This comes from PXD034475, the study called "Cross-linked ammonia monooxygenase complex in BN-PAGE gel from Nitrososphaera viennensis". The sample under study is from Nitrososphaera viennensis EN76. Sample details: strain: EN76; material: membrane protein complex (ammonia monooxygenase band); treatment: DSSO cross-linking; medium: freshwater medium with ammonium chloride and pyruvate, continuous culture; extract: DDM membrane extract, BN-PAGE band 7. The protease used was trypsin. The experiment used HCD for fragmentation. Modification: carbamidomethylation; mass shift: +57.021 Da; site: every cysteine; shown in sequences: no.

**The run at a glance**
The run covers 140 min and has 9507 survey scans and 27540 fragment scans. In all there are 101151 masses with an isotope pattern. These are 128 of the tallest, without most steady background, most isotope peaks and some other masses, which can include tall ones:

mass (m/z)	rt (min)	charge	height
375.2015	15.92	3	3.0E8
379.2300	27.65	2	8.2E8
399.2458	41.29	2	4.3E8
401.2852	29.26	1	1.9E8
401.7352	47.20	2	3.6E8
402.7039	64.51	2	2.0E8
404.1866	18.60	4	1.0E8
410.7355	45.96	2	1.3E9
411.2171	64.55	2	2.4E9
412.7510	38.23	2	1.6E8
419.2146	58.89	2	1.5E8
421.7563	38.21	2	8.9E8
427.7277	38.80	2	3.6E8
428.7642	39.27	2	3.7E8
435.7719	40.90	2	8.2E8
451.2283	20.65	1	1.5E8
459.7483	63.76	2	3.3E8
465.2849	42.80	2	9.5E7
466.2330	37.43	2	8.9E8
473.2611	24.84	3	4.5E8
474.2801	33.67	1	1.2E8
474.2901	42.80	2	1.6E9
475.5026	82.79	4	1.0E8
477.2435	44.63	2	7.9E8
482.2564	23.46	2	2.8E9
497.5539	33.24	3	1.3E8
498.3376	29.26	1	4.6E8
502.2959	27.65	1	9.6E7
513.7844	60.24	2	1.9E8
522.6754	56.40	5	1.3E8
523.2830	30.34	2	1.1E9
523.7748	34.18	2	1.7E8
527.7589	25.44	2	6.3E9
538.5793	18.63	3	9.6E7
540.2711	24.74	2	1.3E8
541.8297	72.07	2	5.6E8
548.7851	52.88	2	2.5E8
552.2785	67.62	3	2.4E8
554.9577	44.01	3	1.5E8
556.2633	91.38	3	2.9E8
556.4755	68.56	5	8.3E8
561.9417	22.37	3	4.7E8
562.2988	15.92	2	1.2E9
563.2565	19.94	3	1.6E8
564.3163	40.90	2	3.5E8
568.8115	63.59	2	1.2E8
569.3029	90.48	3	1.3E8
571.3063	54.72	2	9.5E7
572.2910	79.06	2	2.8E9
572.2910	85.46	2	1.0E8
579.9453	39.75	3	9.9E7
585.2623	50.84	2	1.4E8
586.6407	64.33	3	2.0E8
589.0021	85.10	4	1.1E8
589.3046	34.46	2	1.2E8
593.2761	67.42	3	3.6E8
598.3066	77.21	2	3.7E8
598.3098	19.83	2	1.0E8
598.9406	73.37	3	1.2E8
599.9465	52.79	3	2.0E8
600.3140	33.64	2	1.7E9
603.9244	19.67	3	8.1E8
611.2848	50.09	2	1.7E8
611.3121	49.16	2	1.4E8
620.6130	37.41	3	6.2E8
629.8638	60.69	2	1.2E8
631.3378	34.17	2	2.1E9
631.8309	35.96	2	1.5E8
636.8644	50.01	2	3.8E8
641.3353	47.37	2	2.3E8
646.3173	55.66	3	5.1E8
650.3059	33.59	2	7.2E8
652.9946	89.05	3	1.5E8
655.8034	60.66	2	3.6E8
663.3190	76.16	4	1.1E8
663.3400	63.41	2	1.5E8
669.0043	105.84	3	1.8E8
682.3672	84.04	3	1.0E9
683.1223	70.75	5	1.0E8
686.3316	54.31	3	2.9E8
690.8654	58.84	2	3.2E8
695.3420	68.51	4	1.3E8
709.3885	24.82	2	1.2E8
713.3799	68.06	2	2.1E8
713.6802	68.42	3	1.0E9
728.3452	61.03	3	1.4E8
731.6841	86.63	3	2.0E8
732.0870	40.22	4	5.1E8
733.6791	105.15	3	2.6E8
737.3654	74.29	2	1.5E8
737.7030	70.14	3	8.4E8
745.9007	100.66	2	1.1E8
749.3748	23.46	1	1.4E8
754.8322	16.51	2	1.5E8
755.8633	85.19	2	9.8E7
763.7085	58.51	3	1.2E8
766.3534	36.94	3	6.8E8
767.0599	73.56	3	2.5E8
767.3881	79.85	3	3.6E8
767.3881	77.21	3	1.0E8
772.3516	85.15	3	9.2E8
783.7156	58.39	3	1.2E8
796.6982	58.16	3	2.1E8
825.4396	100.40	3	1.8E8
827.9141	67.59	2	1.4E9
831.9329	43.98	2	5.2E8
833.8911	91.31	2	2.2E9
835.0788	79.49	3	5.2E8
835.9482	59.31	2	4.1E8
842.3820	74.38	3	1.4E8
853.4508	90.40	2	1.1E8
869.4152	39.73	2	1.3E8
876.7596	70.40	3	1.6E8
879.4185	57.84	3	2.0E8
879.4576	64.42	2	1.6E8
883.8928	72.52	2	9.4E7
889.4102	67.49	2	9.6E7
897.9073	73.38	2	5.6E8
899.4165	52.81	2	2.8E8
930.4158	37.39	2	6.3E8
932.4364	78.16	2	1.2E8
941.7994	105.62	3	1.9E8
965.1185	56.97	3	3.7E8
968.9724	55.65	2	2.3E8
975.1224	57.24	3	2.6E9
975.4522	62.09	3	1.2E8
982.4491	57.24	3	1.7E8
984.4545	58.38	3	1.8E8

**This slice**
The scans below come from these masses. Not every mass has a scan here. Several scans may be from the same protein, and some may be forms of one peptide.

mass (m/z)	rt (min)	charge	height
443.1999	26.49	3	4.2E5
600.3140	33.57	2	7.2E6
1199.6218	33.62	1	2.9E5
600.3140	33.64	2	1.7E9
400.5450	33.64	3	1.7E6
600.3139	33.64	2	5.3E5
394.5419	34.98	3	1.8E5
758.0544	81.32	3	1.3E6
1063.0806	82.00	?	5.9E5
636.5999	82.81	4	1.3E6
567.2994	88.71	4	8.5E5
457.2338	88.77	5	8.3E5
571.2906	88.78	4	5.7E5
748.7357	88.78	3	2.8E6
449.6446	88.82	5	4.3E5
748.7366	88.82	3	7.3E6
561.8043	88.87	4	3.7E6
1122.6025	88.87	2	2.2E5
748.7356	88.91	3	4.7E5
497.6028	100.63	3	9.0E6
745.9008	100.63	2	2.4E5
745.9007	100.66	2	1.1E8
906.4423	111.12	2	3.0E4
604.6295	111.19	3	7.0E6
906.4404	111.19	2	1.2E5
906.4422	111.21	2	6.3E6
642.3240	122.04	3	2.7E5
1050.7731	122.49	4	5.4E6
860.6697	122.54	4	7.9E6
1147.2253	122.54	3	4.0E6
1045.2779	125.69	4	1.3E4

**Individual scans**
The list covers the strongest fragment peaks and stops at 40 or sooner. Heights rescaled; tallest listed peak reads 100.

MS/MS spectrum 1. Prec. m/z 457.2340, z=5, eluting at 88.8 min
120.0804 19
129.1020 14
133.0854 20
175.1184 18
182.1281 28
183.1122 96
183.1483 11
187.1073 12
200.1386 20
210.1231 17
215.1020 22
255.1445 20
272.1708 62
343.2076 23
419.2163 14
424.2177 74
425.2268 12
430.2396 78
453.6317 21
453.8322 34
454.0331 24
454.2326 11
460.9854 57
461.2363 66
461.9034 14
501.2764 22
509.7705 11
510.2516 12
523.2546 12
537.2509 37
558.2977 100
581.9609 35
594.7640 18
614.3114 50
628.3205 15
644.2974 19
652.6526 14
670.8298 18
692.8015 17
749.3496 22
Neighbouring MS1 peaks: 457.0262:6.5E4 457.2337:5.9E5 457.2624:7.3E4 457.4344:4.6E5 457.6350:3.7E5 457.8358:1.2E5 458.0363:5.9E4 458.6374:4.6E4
Candidates, best first:
1. QVVDPSKDFTFVLPIGASAPR with a calcium ion in place of two protons (+37.947 Da) (unlocalised) (prob. 0.40)
2. something unlisted (prob. 0.60)
Source protein: Uncharacterized protein (NVIE_016740, A0A060HS03), if the peptide is right
Fragment ions:
120.0804 imm F
175.1184 y1
187.1073 int. VD-CO
200.1386 a2
210.1231 b2-H2O
215.1020 int. VD
255.1445 y2-NH3
272.1708 y2
343.2076 y3
424.2177 b4-H2O
430.2396 y4
453.6317 precursor-H2O^5
453.8322 precursor-NH3^5
454.0331 precursor-NH3^5 iso1
454.2326 precursor-NH3^5 iso2
501.2764 y5
558.2977 y6
581.9609 y16+++
614.3114 y17+++
652.6526 y18+++
692.8015 b12-NH3++
749.3496 b13-NH3++

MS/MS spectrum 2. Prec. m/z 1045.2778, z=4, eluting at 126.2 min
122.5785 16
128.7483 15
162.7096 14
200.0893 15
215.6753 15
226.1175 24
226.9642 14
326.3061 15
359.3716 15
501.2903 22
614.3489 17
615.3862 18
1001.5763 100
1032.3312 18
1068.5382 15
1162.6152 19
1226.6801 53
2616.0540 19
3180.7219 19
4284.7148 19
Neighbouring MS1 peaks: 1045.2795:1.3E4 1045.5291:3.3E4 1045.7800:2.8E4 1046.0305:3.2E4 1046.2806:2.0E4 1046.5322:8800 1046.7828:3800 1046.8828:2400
Candidates, best first:
1. DFAGQTLTEVTAGQQVFLSTAITNNQDTPQPFAAIVEVR (prob. 0.60)
2. something unlisted (prob. 0.40)
Source protein: Uncharacterized protein (NVIE_016740, A0A060HS03), if the peptide is right
Fragment ions:
226.1175 int. PQ
501.2903 y9++
615.3862 y5
1001.5763 y9
1226.6801 y11

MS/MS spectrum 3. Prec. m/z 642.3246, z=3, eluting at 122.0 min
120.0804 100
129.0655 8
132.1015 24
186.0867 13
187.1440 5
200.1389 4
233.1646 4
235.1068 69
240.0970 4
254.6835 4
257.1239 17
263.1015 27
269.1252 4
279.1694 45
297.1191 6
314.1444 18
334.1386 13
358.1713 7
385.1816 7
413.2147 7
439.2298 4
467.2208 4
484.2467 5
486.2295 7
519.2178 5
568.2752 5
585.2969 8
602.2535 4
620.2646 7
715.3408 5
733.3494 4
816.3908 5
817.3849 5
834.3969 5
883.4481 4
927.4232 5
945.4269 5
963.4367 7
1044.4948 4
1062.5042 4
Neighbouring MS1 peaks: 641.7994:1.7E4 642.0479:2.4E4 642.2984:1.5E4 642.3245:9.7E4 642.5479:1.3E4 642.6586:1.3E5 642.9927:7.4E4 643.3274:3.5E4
Candidates, best first:
1. DFAGQTLTEVTAGQQVFL (prob. 0.99)
Source protein: Uncharacterized protein (NVIE_016740, A0A060HS03)
Fragment ions:
120.0804 imm F
129.0655 int. AG
132.1015 y1
186.0867 int. GQ
235.1068 a2
257.1239 int. QQ
263.1015 b2
279.1694 y2
314.1444 int. GQQ
334.1386 b3
358.1713 int. AGQT
385.1816 int. AGQQ
413.2147 int. GQQV
519.2178 b5
602.2535 b6-H2O
620.2646 b6
715.3408 b7-H2O
733.3494 b7
816.3908 b8-H2O
834.3969 b8
945.4269 b9-H2O
963.4367 b9
1044.4948 b10-H2O
1062.5042 b10

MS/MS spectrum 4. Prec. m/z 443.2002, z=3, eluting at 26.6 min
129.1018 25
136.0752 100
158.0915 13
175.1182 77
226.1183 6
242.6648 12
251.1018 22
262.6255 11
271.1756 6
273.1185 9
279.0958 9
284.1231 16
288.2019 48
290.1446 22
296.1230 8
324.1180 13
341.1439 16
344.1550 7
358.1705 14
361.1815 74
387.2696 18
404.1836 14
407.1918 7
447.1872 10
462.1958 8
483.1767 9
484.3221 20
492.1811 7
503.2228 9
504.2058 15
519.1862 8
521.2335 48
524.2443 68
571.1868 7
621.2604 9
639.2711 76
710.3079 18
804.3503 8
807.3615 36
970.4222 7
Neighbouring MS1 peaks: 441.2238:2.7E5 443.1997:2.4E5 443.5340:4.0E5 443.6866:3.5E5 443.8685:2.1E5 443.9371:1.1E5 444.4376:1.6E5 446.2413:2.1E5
Candidates, best first:
1. NDKYPADYADR (prob. 0.99)
Source protein: Uncharacterized protein (NVIE_016740, A0A060HS03)
Fragment ions:
136.0752 imm Y
158.0915 y1-NH3
175.1182 y1
251.1018 int. DY-CO
262.6255 y4++
273.1185 y2-NH3
279.0958 int. DY
284.1231 int. PAD
290.1446 y2
341.1439 b3-NH3
344.1550 y3-NH3
358.1705 b3
361.1815 y3
404.1836 y7++
407.1918 int. DKY
447.1872 int. YPAD
503.2228 b4-H2O
504.2058 b4-NH3
521.2335 b4
524.2443 y4
621.2604 y5-H2O
639.2711 y5
710.3079 y6
804.3503 b7
807.3615 y7
970.4222 y8

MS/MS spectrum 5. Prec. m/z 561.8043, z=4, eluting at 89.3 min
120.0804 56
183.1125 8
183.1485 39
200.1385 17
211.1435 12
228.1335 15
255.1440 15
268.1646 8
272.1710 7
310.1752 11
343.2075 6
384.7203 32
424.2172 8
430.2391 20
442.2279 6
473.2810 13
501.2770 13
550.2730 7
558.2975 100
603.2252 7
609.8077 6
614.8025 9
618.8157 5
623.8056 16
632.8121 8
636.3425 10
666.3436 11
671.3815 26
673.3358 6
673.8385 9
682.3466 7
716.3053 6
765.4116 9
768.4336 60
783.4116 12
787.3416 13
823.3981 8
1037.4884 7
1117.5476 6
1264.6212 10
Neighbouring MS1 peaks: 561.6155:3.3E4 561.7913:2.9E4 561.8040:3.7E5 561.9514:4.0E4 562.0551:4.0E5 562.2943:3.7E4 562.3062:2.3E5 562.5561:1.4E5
Candidates, best first:
1. QVVDPSKDFTFVLPIGASAPR (prob. 0.99)
Source protein: Uncharacterized protein (NVIE_016740, A0A060HS03)
Fragment ions:
120.0804 imm F
183.1485 int. LP-CO
200.1385 a2
211.1435 int. LP
228.1335 b2
255.1440 y2-NH3
268.1646 int. PIG
272.1710 y2
310.1752 b3-NH3
343.2075 y3
384.7203 y8++
424.2172 b4-H2O
430.2391 y4
442.2279 b4
501.2770 y5
550.2730 b10-H2O++
558.2975 y6
623.8056 b11-H2O++
632.8121 b11++
671.3815 y7
673.3358 b12-H2O++
673.8385 b12-NH3++
682.3466 b12++
768.4336 y8
1117.5476 b10
1264.6212 b11

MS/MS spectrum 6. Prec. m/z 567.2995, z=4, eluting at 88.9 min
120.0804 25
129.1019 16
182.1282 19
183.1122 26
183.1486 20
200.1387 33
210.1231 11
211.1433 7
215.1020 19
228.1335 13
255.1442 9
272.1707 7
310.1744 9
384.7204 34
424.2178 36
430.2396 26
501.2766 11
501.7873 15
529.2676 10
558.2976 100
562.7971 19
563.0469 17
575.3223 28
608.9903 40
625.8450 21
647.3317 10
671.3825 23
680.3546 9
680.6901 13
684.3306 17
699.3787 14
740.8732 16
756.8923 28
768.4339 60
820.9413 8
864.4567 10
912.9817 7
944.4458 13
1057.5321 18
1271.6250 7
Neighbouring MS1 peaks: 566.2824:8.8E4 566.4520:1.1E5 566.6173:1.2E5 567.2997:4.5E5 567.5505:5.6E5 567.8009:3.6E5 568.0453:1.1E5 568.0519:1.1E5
Candidates, best first: unidentified

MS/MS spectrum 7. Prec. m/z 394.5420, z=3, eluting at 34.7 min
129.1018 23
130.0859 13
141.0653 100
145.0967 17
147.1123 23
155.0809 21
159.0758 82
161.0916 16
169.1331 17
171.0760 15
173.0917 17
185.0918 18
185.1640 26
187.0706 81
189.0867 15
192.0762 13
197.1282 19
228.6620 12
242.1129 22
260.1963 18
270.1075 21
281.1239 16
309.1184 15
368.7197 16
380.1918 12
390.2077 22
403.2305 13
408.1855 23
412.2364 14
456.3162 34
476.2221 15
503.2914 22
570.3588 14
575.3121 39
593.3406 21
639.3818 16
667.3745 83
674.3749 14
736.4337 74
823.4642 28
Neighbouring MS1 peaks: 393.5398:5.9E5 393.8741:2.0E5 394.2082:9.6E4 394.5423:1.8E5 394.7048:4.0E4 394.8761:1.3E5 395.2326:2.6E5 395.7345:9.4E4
Candidates, best first:
1. ADATSPS[Dehydrated]NPVLK (prob. 0.90)
Source protein: Uncharacterized protein (NVIE_016740, A0A060HS03)
Fragment ions:
129.1018 y1-H2O
130.0859 y1-NH3
145.0967 int. AT-CO
147.1123 y1
155.0809 int. AT-H2O
159.0758 a2
161.0916 int. TS-CO
169.1331 int. PV-CO
171.0760 int. TS-H2O
173.0917 int. AT
185.0918 int. SP
187.0706 b2
189.0867 int. TS
197.1282 int. PV
228.6620 y4++
260.1963 y2
281.1239 int. PS[Dehydrated]N
368.7197 y7++
380.1918 int. S[Dehydrated]NPV
403.2305 y8-H2O++
412.2364 y8++
456.3162 y4
570.3588 y5
639.3818 y6
736.4337 y7
823.4642 y8

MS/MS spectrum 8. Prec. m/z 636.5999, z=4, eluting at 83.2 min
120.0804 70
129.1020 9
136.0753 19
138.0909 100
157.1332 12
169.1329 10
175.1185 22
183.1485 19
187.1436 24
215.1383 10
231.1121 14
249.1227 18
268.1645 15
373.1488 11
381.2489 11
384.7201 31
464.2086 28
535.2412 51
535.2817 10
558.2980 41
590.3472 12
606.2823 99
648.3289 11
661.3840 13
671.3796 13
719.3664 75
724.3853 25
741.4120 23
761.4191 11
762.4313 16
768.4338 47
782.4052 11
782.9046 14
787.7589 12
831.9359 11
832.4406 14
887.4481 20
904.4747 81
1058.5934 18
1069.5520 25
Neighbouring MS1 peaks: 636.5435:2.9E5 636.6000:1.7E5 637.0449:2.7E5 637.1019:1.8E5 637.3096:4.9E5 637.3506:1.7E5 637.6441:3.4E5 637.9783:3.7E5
Candidates, best first: unidentified

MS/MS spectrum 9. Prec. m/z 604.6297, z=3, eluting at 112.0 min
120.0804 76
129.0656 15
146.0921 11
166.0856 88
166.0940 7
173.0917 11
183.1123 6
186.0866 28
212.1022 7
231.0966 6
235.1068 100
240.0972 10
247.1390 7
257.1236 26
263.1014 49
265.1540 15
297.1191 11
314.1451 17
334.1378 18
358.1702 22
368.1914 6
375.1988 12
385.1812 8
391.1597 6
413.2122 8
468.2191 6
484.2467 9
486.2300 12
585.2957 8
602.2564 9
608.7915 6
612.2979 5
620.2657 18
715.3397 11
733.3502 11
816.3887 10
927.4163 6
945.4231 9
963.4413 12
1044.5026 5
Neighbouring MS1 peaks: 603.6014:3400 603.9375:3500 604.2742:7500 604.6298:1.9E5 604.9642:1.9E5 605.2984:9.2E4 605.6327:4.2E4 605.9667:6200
Compared with scan 3, the neutral mass is about 113.08 Da lighter. The peaks in common include scan 3's b2, b3, b6, b7 and b9. Moved by the same mass: that scan's y2 to 166.0856 (y1 here).
Candidates, best first:
1. DFAGQTLTEVTAGQQVF (prob. 0.99)
Source protein: Uncharacterized protein (NVIE_016740, A0A060HS03)
Fragment ions:
120.0804 imm F
129.0656 int. AG
166.0856 y1
173.0917 int. TA
186.0866 int. GQ
231.0966 int. TE
235.1068 a2
257.1236 int. QQ
263.1014 b2
265.1540 y2
314.1451 int. GQQ
334.1378 b3
358.1702 int. AGQT
375.1988 y3-H2O
385.1812 int. AGQQ
391.1597 b4
413.2122 int. GQQV
602.2564 b6-H2O
620.2657 b6
715.3397 b7-H2O
733.3502 b7
816.3887 b8-H2O
945.4231 b9-H2O
963.4413 b9
1044.5026 b10-H2O

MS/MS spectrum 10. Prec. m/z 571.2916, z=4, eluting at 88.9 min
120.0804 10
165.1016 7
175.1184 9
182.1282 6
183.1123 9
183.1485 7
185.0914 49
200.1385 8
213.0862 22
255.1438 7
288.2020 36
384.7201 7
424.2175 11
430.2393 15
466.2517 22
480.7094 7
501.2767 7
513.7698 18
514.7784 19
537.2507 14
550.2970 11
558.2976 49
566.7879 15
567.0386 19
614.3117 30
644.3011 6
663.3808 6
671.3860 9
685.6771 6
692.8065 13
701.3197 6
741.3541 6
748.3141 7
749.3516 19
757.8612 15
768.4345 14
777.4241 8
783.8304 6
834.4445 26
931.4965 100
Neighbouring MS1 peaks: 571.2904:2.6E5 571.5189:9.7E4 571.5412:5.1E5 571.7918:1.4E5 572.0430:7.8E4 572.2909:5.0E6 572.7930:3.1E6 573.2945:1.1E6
Candidates, best first:
1. QVVDPSKDFTFVLPIGASAPR and a calcium ion in place of two protons (+37.947 Da), position not fixed by the fragments (prob. 0.40)
2. something unlisted (prob. 0.60)
Source protein: Uncharacterized protein (NVIE_016740, A0A060HS03), if the peptide is right
Fragment ions:
120.0804 imm F
175.1184 y1
185.0914 int. PS
200.1385 a2
213.0862 int. DP
255.1438 y2-NH3
384.7201 y8++
424.2175 b4-H2O
430.2393 y4
501.2767 y5
558.2976 y6
566.7879 precursor-H2O++++
567.0386 precursor-NH3++++
614.3117 y17+++
671.3860 y7
685.6771 y19+++
692.8065 b12-NH3++
701.3197 b12++
749.3516 b13-NH3++
757.8612 b13++
768.4345 y8

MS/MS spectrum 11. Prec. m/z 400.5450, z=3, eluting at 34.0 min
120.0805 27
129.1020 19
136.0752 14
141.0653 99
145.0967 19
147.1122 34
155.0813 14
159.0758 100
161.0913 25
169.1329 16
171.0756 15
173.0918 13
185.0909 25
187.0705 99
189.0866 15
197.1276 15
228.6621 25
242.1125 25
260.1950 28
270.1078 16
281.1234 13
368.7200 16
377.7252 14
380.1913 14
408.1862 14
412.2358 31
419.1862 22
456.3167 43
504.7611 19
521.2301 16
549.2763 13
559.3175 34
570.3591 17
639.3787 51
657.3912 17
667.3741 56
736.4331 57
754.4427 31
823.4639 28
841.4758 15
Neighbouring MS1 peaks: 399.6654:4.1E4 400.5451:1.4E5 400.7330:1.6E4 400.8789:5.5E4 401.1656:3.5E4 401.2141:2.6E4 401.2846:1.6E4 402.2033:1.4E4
Relative to scan 7, the neutral mass is about 18.01 Da heavier. The peaks in common include scan 7's b2, y1, y2, y4, y4++ and y5. Shifted by that mass, divided by the ion's charge: that scan's y6 to 657.3912, y7 to 754.4427, y7++ to 377.7252, y8 to 841.4758.
Candidates, best first:
1. ADATSPSNPVLK (prob. 0.99)
Source protein: Uncharacterized protein (NVIE_016740, A0A060HS03)
Fragment ions:
129.1020 y1-H2O
145.0967 int. AT-CO
147.1122 y1
155.0813 int. AT-H2O
159.0758 a2
161.0913 int. TS-CO
169.1329 int. PV-CO
171.0756 int. TS-H2O
173.0918 int. AT
185.0909 int. SP
187.0705 b2
189.0866 int. TS
197.1276 int. PV
228.6621 y4++
260.1950 y2
368.7200 y7-H2O++
377.7252 y7++
412.2358 y8-H2O++
456.3167 y4
570.3591 y5
639.3787 y6-H2O
657.3912 y6
736.4331 y7-H2O
754.4427 y7
823.4639 y8-H2O
841.4758 y8

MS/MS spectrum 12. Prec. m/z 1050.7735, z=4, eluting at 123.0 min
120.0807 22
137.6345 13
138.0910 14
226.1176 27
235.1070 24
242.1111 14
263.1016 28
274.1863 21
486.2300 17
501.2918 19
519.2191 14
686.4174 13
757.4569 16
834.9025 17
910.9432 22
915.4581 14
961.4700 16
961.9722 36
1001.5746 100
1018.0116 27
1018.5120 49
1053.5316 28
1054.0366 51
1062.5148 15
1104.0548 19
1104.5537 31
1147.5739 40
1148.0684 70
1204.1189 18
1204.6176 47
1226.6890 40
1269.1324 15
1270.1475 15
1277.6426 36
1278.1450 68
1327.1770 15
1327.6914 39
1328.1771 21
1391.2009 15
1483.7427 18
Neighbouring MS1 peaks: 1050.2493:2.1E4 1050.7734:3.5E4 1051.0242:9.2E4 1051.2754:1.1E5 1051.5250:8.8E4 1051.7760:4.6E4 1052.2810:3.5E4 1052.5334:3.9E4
Relative to scan 3, this peptide measures about 2275.11 Da heavier. Recurring here: scan 3's b2, b5 and b10.
Candidates, best first:
1. DFAGQTLTEVTAGQQVFLSTAITNNQDTPQPFAAIVEVR plus a sodium ion in place of a proton (+21.982 Da), site not determined (prob. 0.90)
Source protein: Uncharacterized protein (NVIE_016740, A0A060HS03)
Fragment ions:
120.0807 imm F
226.1176 int. PQ
235.1070 a2
263.1016 b2
274.1863 y2
501.2918 y9++
519.2191 b5
686.4174 y6
757.4569 y7
910.9432 y16++
961.4700 y17++
961.9722 y17++ iso1
1001.5746 y9
1018.0116 y18++
1018.5120 y18++ iso1
1053.5316 y19++
1054.0366 y19++ iso1
1062.5148 b10
1104.0548 y20++
1104.5537 y20++ iso1
1147.5739 y21++
1148.0684 y21++ iso1
1204.1189 y22++
1204.6176 y22++ iso1
1226.6890 y11
1269.1324 y23-NH3++
1277.6426 y23++
1278.1450 y23++ iso1
1327.1770 y24++
1391.2009 y25++
1483.7427 y27++

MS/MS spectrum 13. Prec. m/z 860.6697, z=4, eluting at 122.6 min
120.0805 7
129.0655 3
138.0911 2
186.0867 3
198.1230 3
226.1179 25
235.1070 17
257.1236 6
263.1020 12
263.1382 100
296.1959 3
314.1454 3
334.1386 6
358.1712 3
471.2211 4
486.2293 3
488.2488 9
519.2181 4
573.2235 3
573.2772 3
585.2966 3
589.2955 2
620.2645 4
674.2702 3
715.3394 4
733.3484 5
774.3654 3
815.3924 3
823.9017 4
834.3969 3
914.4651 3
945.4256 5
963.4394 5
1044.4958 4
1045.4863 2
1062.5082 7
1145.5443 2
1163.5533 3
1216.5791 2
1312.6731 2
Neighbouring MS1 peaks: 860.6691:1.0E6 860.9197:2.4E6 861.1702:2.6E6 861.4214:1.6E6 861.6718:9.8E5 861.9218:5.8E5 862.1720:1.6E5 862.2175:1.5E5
Against scan 3, the neutral mass is about 1514.70 Da heavier. Recurring here: that scan's b2, b3, b5, b6, b7, b8, b9 and b10.
Candidates, best first:
1. DFAGQTLTEVTAGQQVFLSTAITNNQDTPQPF (prob. 0.90)
Source protein: Uncharacterized protein (NVIE_016740, A0A060HS03)
Fragment ions:
120.0805 imm F
129.0655 int. AG
186.0867 int. GQ
198.1230 int. PQ-CO
226.1179 int. PQ
235.1070 a2
257.1236 int. QQ
263.1020 b2
263.1382 y2
314.1454 int. GQQ
334.1386 b3
358.1712 int. AGQT
471.2211 y4-NH3
488.2488 y4
519.2181 b5
589.2955 y5
620.2645 b6
715.3394 b7-H2O
733.3484 b7
834.3969 b8
945.4256 b9-H2O
963.4394 b9
1044.4958 b10-H2O
1045.4863 b10-NH3
1062.5082 b10
1145.5443 b11-H2O
1163.5533 b11
1216.5791 b12-H2O

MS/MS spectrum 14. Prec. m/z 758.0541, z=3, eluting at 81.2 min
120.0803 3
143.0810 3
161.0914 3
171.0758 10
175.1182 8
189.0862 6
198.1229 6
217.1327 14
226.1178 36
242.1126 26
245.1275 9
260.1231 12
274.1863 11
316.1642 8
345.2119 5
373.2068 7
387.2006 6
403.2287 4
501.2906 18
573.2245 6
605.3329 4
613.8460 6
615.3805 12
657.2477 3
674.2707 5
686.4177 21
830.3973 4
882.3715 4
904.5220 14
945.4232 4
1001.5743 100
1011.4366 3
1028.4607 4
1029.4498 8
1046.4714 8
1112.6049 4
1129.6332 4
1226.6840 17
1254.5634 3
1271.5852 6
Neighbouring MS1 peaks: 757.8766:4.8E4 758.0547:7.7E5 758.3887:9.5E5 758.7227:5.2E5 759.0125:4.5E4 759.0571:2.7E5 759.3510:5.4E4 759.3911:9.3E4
Against scan 12, this peptide measures about 1927.92 Da lighter. The peaks in common include scan 12's y2, y6, y9, y9++ and y11.
Candidates, best first:
1. STAITNNQDTPQPFAAIVEVR (prob. 0.99)
Source protein: Uncharacterized protein (NVIE_016740, A0A060HS03)
Fragment ions:
120.0803 imm F
143.0810 int. AA
161.0914 a2
171.0758 b2-H2O
175.1182 y1
189.0862 b2
198.1229 int. PQ-CO
217.1327 int. PF-CO
226.1178 int. PQ
242.1126 b3-H2O
245.1275 int. PF
260.1231 b3
274.1863 y2
316.1642 int. PFA
345.2119 a4
373.2068 b4
387.2006 int. PFAA
403.2287 y3
501.2906 y9++
605.3329 y11-NH3++
613.8460 y11++
615.3805 y5
686.4177 y6
830.3973 b8
904.5220 y8
945.4232 b9
1001.5743 y9
1028.4607 b10-H2O
1029.4498 b10-NH3
1046.4714 b10
1112.6049 y10-NH3
1129.6332 y10
1226.6840 y11
1254.5634 b12-NH3
1271.5852 b12

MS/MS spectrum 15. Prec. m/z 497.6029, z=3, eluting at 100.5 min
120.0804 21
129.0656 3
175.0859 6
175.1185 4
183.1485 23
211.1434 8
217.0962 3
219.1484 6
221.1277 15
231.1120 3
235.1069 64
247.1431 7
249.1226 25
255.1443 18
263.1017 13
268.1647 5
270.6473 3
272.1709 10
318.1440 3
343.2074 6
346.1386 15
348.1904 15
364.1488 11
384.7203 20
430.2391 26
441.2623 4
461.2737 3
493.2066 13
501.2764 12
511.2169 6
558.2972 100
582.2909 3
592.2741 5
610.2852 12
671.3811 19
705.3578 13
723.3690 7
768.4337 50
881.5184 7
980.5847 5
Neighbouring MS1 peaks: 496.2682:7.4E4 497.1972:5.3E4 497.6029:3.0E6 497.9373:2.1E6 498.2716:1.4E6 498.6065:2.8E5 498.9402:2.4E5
Against scan 5, the neutral mass is about 753.40 Da lighter. The peaks in common include scan 5's y2, y3, y4, y5, y6, y7, y8 and y8++. Moved by the same mass: scan 5's b10 to 364.1488 (b3 here), b11 to 511.2169 (b4 here).
Candidates, best first:
1. DFTFVLPIGASAPR (prob. 0.99)
Source protein: Uncharacterized protein (NVIE_016740, A0A060HS03)
Fragment ions:
120.0804 imm F
129.0656 int. GA
175.1185 y1
183.1485 int. LP-CO
211.1434 int. LP
219.1484 int. FV-CO
221.1277 int. FT-CO
231.1120 int. FT-H2O
235.1069 a2
247.1431 int. FV
249.1226 int. FT
255.1443 y2-NH3
263.1017 b2
268.1647 int. PIG
270.6473 y6-H2O++
272.1709 y2
343.2074 y3
346.1386 b3-H2O
348.1904 int. TFV
364.1488 b3
384.7203 y8++
430.2391 y4
441.2623 y9++
461.2737 int. TFVL
493.2066 b4-H2O
501.2764 y5
511.2169 b4
558.2972 y6
582.2909 a5
592.2741 b5-H2O
610.2852 b5
671.3811 y7
705.3578 b6-H2O
723.3690 b6
768.4337 y8
881.5184 y9
980.5847 y10

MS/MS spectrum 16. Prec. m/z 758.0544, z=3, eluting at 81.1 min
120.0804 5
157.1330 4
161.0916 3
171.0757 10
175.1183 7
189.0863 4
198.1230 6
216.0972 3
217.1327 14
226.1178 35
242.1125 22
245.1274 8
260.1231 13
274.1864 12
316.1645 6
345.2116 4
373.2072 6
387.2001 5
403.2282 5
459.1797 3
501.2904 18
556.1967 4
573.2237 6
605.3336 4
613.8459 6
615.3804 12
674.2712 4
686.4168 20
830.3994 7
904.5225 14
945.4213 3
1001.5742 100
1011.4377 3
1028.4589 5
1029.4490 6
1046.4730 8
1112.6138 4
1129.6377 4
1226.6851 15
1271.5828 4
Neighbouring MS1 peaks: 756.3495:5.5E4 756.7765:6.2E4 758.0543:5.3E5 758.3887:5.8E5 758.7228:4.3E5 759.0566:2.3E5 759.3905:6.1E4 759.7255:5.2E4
The same precursor as scan 14 and at about the same time. The peaks in common include scan 14's y5, y6, y8, y9, y9++, y10, y11 and y11++.
Candidates, best first:
1. STAITNNQDTPQPFAAIVEVR (prob. 0.99)
Source protein: Uncharacterized protein (NVIE_016740, A0A060HS03)
Fragment ions:
120.0804 imm F
161.0916 a2
171.0757 b2-H2O
175.1183 y1
189.0863 b2
198.1230 int. PQ-CO
216.0972 int. TN
217.1327 int. PF-CO
226.1178 int. PQ
242.1125 b3-H2O
245.1274 int. PF
260.1231 b3
274.1864 y2
316.1645 int. PFA
345.2116 a4
373.2072 b4
387.2001 int. PFAA
403.2282 y3
459.1797 int. NQDT
501.2904 y9++
605.3336 y11-NH3++
613.8459 y11++
615.3804 y5
686.4168 y6
830.3994 b8
904.5225 y8
945.4213 b9
1001.5742 y9
1028.4589 b10-H2O
1029.4490 b10-NH3
1046.4730 b10
1112.6138 y10-NH3
1129.6377 y10
1226.6851 y11
1271.5828 b12

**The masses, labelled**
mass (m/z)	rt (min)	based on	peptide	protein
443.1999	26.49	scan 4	NDKYPADYADR	Uncharacterized protein (A0A060HS03)
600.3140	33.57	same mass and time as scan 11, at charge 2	ADATSPSNPVLK	Uncharacterized protein (A0A060HS03)
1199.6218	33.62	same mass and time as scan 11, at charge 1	ADATSPSNPVLK	Uncharacterized protein (A0A060HS03)
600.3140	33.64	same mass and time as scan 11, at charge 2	ADATSPSNPVLK	Uncharacterized protein (A0A060HS03)
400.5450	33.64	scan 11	ADATSPSNPVLK	Uncharacterized protein (A0A060HS03)
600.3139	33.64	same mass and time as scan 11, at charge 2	ADATSPSNPVLK	Uncharacterized protein (A0A060HS03)
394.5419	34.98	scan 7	ADATSPS[Dehydrated]NPVLK	Uncharacterized protein (A0A060HS03)
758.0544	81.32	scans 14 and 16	STAITNNQDTPQPFAAIVEVR	Uncharacterized protein (A0A060HS03)
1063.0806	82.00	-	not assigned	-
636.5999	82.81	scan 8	not assigned	-
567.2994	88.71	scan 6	not assigned	-
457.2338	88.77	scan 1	QVVDPSKDFTFVLPIGASAPR plus a calcium ion in place of two protons (+37.947 Da), site not determined (only a guess)	Uncharacterized protein (A0A060HS03), if the peptide is right
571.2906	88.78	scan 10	QVVDPSKDFTFVLPIGASAPR with a calcium ion in place of two protons (+37.947 Da) (unlocalised) (only a guess)	Uncharacterized protein (A0A060HS03), if the peptide is right
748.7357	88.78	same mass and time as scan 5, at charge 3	QVVDPSKDFTFVLPIGASAPR	Uncharacterized protein (A0A060HS03)
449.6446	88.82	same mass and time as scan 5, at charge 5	QVVDPSKDFTFVLPIGASAPR	Uncharacterized protein (A0A060HS03)
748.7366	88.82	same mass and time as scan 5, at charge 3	QVVDPSKDFTFVLPIGASAPR	Uncharacterized protein (A0A060HS03)
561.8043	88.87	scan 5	QVVDPSKDFTFVLPIGASAPR	Uncharacterized protein (A0A060HS03)
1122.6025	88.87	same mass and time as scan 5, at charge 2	QVVDPSKDFTFVLPIGASAPR	Uncharacterized protein (A0A060HS03)
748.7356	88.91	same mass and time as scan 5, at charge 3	QVVDPSKDFTFVLPIGASAPR	Uncharacterized protein (A0A060HS03)
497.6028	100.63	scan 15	DFTFVLPIGASAPR	Uncharacterized protein (A0A060HS03)
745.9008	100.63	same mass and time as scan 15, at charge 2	DFTFVLPIGASAPR	Uncharacterized protein (A0A060HS03)
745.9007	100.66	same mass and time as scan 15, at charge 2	DFTFVLPIGASAPR	Uncharacterized protein (A0A060HS03)
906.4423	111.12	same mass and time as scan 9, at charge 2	DFAGQTLTEVTAGQQVF	Uncharacterized protein (A0A060HS03)
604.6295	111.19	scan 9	DFAGQTLTEVTAGQQVF	Uncharacterized protein (A0A060HS03)
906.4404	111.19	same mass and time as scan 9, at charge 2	DFAGQTLTEVTAGQQVF	Uncharacterized protein (A0A060HS03)
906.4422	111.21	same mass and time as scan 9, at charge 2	DFAGQTLTEVTAGQQVF	Uncharacterized protein (A0A060HS03)
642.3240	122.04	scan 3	DFAGQTLTEVTAGQQVFL	Uncharacterized protein (A0A060HS03)
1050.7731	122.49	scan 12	DFAGQTLTEVTAGQQVFLSTAITNNQDTPQPFAAIVEVR, carrying a sodium ion in place of a proton (+21.982 Da) at an undetermined site	Uncharacterized protein (A0A060HS03)
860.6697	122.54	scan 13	DFAGQTLTEVTAGQQVFLSTAITNNQDTPQPF	Uncharacterized protein (A0A060HS03)
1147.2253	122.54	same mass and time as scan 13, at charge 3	DFAGQTLTEVTAGQQVFLSTAITNNQDTPQPF	Uncharacterized protein (A0A060HS03)
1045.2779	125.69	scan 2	DFAGQTLTEVTAGQQVFLSTAITNNQDTPQPFAAIVEVR (uncertain)	Uncharacterized protein (A0A060HS03), if the peptide is right

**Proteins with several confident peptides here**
- Scans 3, 4, 5, 7, 9, 11, 12, 13, 14, 15 and 16: 9 peptides of Uncharacterized protein (NVIE_016740, A0A060HS03). These scans cover residues 1055-1065 and 1068-1139 of its 1202 residues. Scans 1, 2 and 10 may belong here too.